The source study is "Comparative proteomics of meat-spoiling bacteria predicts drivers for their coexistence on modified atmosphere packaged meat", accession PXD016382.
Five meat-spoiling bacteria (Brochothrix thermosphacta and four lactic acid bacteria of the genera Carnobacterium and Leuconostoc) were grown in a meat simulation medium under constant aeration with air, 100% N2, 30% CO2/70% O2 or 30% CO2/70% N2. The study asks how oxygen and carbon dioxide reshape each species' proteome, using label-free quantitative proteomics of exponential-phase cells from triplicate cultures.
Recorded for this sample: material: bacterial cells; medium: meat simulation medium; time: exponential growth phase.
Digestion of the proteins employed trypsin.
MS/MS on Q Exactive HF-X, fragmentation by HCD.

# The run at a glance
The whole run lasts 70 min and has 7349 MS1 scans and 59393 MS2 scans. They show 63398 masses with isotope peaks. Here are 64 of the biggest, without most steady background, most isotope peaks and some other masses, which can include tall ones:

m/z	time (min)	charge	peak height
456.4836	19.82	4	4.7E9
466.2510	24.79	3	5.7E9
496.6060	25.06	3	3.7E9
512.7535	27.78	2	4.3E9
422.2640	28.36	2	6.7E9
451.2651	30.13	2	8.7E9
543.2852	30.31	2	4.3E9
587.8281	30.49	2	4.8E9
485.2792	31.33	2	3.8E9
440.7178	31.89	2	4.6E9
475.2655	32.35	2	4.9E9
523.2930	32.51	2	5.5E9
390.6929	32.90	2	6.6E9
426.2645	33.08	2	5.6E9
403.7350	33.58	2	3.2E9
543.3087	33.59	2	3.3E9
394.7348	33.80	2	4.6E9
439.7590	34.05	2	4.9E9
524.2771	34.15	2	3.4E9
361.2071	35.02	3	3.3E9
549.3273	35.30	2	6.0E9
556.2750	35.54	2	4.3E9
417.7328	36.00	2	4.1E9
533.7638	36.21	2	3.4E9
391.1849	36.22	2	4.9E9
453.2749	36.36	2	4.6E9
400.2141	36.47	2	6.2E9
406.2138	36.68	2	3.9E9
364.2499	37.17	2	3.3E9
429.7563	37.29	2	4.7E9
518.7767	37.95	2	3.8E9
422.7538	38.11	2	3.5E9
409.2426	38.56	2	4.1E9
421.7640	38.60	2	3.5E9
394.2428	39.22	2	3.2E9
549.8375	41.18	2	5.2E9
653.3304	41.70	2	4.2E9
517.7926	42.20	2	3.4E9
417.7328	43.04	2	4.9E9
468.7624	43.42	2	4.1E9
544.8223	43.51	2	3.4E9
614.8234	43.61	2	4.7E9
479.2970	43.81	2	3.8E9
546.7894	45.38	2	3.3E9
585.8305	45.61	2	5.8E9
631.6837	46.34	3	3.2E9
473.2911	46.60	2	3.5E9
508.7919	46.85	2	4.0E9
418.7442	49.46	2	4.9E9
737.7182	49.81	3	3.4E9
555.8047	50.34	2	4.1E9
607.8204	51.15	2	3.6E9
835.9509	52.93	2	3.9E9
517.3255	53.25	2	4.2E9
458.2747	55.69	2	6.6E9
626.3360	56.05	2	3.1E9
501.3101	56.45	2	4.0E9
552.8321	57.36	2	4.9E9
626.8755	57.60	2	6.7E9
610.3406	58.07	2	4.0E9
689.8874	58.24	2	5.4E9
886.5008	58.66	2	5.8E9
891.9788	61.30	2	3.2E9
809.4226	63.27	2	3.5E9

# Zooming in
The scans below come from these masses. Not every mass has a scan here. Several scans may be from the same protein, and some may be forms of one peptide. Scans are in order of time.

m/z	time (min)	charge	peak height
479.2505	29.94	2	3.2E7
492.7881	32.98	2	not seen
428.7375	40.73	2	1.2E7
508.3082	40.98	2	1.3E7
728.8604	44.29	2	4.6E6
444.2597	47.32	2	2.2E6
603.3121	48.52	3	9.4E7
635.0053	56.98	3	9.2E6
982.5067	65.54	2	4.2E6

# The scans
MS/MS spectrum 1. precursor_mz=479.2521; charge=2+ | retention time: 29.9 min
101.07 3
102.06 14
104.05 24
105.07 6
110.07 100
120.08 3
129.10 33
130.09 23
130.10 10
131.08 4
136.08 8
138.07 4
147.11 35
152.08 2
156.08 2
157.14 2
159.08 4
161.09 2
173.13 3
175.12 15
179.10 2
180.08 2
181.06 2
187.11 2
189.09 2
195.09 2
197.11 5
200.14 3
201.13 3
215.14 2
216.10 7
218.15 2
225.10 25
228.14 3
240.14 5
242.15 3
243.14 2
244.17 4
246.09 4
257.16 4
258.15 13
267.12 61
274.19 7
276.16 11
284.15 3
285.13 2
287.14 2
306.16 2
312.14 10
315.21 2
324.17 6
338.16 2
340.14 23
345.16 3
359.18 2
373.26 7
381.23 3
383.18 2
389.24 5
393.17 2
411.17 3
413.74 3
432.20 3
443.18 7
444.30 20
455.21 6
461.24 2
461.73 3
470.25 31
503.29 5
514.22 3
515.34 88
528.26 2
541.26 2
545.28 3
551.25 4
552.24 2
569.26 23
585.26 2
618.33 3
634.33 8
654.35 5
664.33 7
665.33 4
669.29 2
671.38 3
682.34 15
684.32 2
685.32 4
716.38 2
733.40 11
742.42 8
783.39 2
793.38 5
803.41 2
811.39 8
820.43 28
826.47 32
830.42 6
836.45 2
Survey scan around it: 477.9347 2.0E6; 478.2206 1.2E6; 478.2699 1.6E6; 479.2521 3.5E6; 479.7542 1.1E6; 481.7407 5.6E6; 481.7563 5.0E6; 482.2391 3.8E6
First choice: VSMNHLEK (95%)
Protein: MobP2 family relaxase (mobP2, A0AAW9K7F8, Carnobacterium maltaromaticum)
Peak labels: 102.06 is imm. E, 104.05 is imm. M, 110.07 is imm. H, 129.10 is y1-H2O, 130.09 is y1-NH3, 147.11 is y1, 187.11 is b2, 258.15 is y2-H2O, 276.16 is y2, 285.13 is b5++, 389.24 is y3, 432.20 is b4, 470.25 is prec-H2O++, 541.26 is a5, 551.25 is b5-H2O, 569.26 is b5, 654.35 is a6, 664.33 is b6-H2O, 682.34 is b6, 783.39 is a7, 793.38 is b7-H2O, 811.39 is b7

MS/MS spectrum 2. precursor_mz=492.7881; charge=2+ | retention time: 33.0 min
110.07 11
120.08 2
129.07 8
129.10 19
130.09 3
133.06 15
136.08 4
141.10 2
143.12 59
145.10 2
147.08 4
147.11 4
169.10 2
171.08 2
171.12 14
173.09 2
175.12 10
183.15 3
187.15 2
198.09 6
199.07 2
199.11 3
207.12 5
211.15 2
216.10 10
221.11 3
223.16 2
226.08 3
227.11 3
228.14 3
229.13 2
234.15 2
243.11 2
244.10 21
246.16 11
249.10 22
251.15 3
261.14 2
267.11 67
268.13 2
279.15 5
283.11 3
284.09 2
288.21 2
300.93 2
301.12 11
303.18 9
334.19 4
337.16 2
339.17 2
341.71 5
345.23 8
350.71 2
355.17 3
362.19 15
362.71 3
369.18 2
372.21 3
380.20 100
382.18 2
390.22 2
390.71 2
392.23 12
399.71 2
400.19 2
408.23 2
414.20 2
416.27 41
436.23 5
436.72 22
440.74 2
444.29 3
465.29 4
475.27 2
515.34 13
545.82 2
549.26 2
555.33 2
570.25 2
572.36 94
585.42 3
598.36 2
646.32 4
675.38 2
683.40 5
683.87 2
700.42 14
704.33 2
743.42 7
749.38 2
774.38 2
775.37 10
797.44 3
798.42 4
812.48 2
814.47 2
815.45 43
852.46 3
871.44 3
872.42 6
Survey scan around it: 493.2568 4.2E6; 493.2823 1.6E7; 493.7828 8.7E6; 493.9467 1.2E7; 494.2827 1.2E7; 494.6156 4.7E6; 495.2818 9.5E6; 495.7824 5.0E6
First choice: no reliable match

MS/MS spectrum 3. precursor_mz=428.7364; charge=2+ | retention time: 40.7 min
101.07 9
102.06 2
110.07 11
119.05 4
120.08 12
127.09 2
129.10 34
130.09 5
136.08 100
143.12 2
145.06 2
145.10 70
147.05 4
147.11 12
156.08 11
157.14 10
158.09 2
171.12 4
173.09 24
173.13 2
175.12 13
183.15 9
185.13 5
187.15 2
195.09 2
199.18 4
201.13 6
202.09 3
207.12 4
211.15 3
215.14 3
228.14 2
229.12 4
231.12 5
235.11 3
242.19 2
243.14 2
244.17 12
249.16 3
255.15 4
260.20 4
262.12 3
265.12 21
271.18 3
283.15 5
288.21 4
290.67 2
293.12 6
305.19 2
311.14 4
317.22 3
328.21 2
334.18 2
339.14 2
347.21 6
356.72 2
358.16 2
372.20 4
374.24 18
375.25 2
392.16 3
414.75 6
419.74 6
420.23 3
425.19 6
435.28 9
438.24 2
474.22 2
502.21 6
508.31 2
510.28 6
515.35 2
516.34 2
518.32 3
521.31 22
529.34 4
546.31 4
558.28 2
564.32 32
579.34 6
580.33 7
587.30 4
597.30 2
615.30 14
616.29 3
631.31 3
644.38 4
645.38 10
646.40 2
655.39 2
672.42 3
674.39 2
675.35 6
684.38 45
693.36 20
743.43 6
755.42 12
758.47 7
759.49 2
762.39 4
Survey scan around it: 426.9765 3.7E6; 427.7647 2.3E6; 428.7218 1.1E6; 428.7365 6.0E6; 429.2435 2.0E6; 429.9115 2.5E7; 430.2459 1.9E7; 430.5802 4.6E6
First choice: TAYFGGIK (99%)
Protein: 3-hydroxyacyl-[acyl-carrier-protein] dehydratase FabZ (fabZ, A0A9Q3SUU2)
Peak labels: 120.08 is imm. F, 129.10 is y1-H2O, 130.09 is y1-NH3, 136.08 is imm. Y, 143.12 is internal-GI-CO, 145.10 is a2, 147.11 is y1, 171.12 is internal-GI, 173.09 is b2, 207.12 is internal-AY-CO, 228.14 is internal-GGI, 235.11 is internal-AY, 242.19 is y2-H2O, 260.20 is y2, 262.12 is internal-FGG, 283.15 is internal-YF-CO, 311.14 is internal-YF, 317.22 is y3, 334.18 is y6-NH3++, 374.24 is y4, 425.19 is internal-YFGG, 521.31 is y5, 684.38 is y6, 755.42 is y7

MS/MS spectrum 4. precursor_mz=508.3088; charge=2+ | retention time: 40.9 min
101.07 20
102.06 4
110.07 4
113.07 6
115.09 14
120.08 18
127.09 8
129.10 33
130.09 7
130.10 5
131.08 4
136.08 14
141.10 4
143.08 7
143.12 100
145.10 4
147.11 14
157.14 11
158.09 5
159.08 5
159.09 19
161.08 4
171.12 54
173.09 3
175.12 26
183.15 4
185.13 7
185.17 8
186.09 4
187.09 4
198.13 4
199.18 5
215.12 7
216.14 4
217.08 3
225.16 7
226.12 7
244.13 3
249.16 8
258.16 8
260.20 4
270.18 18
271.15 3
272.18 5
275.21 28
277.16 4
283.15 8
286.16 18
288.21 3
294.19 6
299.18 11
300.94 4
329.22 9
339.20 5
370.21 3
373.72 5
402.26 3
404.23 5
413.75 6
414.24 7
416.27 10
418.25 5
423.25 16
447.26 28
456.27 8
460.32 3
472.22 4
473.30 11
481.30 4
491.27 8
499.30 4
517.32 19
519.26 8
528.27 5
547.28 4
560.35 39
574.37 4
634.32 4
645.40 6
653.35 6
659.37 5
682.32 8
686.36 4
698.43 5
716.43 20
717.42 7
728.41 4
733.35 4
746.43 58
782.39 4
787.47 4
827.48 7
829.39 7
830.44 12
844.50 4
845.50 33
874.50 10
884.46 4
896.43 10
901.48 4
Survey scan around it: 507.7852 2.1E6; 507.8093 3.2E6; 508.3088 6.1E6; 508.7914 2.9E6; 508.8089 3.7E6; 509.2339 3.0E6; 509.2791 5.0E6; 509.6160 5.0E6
First choice: GIVWIGDKK (99%)
Protein: 3-hydroxyacyl-[acyl-carrier-protein] dehydratase FabZ (fabZ, A0A9Q3SUU2)
Peak labels: 129.10 is y1-H2O, 130.09 is y1-NH3, 143.12 is a2, 147.11 is y1, 159.09 is imm. W, 171.12 is b2, 216.14 is internal-DK-CO, 244.13 is internal-DK, 258.16 is internal-VW-CO, 270.18 is b3, 275.21 is y2, 286.16 is internal-VW, 373.72 is y6++, 414.24 is internal-IGDK, 423.25 is y7++, 447.26 is y4, 456.27 is b4, 472.22 is internal-WIGD, 499.30 is prec-H2O++, 560.35 is y5, 728.41 is y6-H2O, 746.43 is y6, 827.48 is y7-H2O, 845.50 is y7
Likely interfering peptide: GMFYDATGR (2+), giving 175.12 is y1, 404.23 is y4, 519.26 is y5, 682.32 is y6, 829.39 is y7

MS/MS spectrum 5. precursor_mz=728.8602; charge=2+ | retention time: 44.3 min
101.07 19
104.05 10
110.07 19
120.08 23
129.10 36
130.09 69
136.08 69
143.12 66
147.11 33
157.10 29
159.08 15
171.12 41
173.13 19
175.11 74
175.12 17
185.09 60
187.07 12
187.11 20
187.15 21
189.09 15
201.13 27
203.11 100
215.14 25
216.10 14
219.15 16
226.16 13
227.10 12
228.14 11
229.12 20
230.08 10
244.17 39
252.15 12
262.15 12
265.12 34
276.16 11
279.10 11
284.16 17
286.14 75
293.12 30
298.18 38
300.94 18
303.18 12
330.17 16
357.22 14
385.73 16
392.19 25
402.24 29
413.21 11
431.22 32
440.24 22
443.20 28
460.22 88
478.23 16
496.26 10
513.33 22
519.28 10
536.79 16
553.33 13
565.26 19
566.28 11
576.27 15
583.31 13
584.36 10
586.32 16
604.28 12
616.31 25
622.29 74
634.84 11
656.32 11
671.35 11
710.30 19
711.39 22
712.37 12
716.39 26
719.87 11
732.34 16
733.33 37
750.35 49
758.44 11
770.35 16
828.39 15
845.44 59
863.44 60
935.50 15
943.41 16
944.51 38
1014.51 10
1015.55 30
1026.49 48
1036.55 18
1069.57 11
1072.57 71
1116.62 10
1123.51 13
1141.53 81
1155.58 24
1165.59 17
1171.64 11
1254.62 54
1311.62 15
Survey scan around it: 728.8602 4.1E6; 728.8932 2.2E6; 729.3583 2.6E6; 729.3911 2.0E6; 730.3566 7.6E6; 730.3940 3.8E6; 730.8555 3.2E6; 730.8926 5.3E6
First choice: TSIEFASVNTEMK (65%)
Protein: non-specific protein-tyrosine kinase (RAK27_12975, A0AAW9K123, Carnobacterium maltaromaticum), if the peptide is right
Peak labels: 104.05 is imm. M, 120.08 is imm. F, 129.10 is y1-H2O, 130.09 is y1-NH3, 147.11 is y1, 189.09 is b2, 284.16 is b3-H2O, 413.21 is b4-H2O, 431.22 is b4, 604.28 is y5-H2O, 622.29 is y5
Likely interfering peptide: GLDVGAVEYIHQR (2+), giving 171.12 is b2, 175.12 is y1, 286.14 is b3, 303.18 is y2, 440.24 is y3, 553.33 is y4, 716.39 is y5, 845.44 is y6, 944.51 is y7, 1015.55 is y8, 1072.57 is y9, 1171.64 is y10

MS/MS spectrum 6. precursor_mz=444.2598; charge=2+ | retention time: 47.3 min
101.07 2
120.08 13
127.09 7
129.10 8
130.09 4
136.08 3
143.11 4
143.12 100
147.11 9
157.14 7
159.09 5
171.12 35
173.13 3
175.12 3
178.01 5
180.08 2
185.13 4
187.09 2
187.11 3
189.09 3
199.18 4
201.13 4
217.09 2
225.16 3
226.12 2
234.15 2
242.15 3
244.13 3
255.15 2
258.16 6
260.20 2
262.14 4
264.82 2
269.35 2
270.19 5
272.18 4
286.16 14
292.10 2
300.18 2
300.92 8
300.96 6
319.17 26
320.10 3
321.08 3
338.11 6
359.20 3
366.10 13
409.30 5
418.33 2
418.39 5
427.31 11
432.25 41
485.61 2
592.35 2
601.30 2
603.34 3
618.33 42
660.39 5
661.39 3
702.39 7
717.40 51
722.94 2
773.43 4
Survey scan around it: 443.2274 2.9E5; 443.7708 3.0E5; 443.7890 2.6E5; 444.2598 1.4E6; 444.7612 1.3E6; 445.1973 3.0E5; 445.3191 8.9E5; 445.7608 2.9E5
Against scan 4, the neutral mass is about 128.10 Da lighter. Shared peaks include that scan's b2, b3 and y1. Shifted by that mass, divided by the ion's charge: that scan's y4 to 319.17 (y3 here), y5 to 432.25 (y4 here), y6 to 618.33 (y5 here), y7 to 717.40 (y6 here), y7++ to 359.20 (y6++ here).
First choice: GIVWIGDK (99%)
Protein: 3-hydroxyacyl-[acyl-carrier-protein] dehydratase FabZ (fabZ, A0A9Q3SUU2)
Peak labels: 129.10 is y1-H2O, 130.09 is y1-NH3, 143.12 is a2, 147.11 is y1, 159.09 is imm. W, 171.12 is b2, 244.13 is y2-H2O, 258.16 is internal-VW-CO, 262.14 is y2, 270.19 is b3, 272.18 is internal-WI-CO, 286.16 is internal-VW, 300.18 is internal-WI, 319.17 is y3, 359.20 is y6++, 432.25 is y4, 601.30 is y5-NH3, 618.33 is y5, 717.40 is y6

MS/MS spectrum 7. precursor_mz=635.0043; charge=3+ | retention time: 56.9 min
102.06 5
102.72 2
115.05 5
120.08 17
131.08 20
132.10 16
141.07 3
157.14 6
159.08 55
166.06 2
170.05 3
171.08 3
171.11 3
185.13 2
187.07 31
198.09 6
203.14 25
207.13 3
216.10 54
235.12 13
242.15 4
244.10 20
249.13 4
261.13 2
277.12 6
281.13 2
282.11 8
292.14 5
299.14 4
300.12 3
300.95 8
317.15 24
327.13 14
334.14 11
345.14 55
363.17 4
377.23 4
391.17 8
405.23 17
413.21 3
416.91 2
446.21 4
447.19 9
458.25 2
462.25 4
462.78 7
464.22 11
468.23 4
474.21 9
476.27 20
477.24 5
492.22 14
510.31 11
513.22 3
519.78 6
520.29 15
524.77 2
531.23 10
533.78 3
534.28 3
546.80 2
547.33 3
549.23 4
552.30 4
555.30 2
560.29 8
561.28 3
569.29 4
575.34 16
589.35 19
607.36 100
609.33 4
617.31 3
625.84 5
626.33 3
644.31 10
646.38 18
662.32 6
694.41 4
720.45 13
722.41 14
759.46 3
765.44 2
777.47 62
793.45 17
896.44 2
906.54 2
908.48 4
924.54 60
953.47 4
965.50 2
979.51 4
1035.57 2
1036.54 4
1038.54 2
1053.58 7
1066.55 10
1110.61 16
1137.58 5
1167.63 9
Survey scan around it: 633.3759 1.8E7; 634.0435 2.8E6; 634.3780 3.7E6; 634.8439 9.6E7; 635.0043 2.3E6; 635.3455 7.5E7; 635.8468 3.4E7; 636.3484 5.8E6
First choice: unknown

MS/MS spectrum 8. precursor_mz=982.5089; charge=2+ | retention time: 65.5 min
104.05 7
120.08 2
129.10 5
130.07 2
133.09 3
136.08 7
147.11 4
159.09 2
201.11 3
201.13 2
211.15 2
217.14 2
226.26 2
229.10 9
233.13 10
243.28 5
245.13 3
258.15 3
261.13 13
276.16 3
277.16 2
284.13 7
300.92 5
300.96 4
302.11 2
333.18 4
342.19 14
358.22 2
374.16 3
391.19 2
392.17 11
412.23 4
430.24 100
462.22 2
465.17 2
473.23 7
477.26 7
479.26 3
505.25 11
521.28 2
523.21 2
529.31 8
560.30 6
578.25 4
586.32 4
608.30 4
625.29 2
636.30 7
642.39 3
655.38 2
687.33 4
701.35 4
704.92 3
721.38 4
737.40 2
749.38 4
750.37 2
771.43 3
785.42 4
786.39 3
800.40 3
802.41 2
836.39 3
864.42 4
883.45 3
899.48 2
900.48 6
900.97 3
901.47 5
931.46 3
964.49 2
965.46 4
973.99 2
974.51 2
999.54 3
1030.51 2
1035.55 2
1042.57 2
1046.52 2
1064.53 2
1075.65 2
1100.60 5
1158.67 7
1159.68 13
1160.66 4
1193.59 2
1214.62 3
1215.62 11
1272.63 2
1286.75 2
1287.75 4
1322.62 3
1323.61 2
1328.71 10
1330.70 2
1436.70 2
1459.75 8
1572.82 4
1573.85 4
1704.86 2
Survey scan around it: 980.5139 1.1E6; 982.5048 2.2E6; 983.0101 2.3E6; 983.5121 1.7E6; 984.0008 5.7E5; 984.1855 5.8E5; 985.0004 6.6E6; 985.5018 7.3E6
First choice: YPMLMLDTVEELVPGEK (99%)
Protein: 3-hydroxyacyl-[acyl-carrier-protein] dehydratase FabZ (fabZ, A0A9Q3SUU2)
Peak labels: 104.05 is imm. M, 129.10 is y1-H2O, 136.08 is imm. Y, 147.11 is y1, 201.11 is internal-PM-CO, 201.13 is internal-TV, 217.14 is internal-ML-CO, 229.10 is internal-PM, 233.13 is a2, 245.13 is internal-ML, 258.15 is y2-H2O, 261.13 is b2, 276.16 is y2, 284.13 is internal-PGE, 333.18 is y3, 342.19 is internal-PML, 374.16 is b3-H2O, 392.17 is b3, 412.23 is y4-H2O, 430.24 is y4, 473.23 is internal-PMLM, 477.26 is a4, 505.25 is b4, 529.31 is y5, 586.32 is internal-PMLML, 608.30 is a5, 636.30 is b5, 642.39 is y6, 721.38 is y13-H2O++, 749.38 is b6, 771.43 is y7, 864.42 is b7, 883.45 is y8-NH3, 900.48 is y8, 900.97 is y16++, 901.47 is y16++ isotope, 965.46 is b8, 973.99 is prec-NH3++, 999.54 is y9, 1046.52 is b9-H2O, 1064.53 is b9, 1100.60 is y10, 1215.62 is y11, 1322.62 is b11, 1328.71 is y12, 1459.75 is y13, 1572.82 is y14

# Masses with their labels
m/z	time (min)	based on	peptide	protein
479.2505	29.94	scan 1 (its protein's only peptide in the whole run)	VSMNHLEK	mobP2 (rests on one peptide)
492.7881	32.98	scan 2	not assigned	-
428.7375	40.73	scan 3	TAYFGGIK	fabZ
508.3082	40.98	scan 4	GIVWIGDKK	fabZ
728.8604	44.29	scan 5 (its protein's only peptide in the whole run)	TSIEFASVNTEMK (uncertain)	non-specific protein-tyrosine kinase (A0AAW9K123), if the peptide is right (rests on one peptide)
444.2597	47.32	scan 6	GIVWIGDK	fabZ
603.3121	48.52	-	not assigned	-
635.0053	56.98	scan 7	not assigned	-
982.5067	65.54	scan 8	YPMLMLDTVEELVPGEK	fabZ

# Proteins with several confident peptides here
- Scans 3, 4, 6 and 8: 4 peptides of 3-hydroxyacyl-[acyl-carrier-protein] dehydratase FabZ (fabZ, A0A9Q3SUU2). These scans cover residues 17-33, 84-91 and 123-131 of its 143 residues.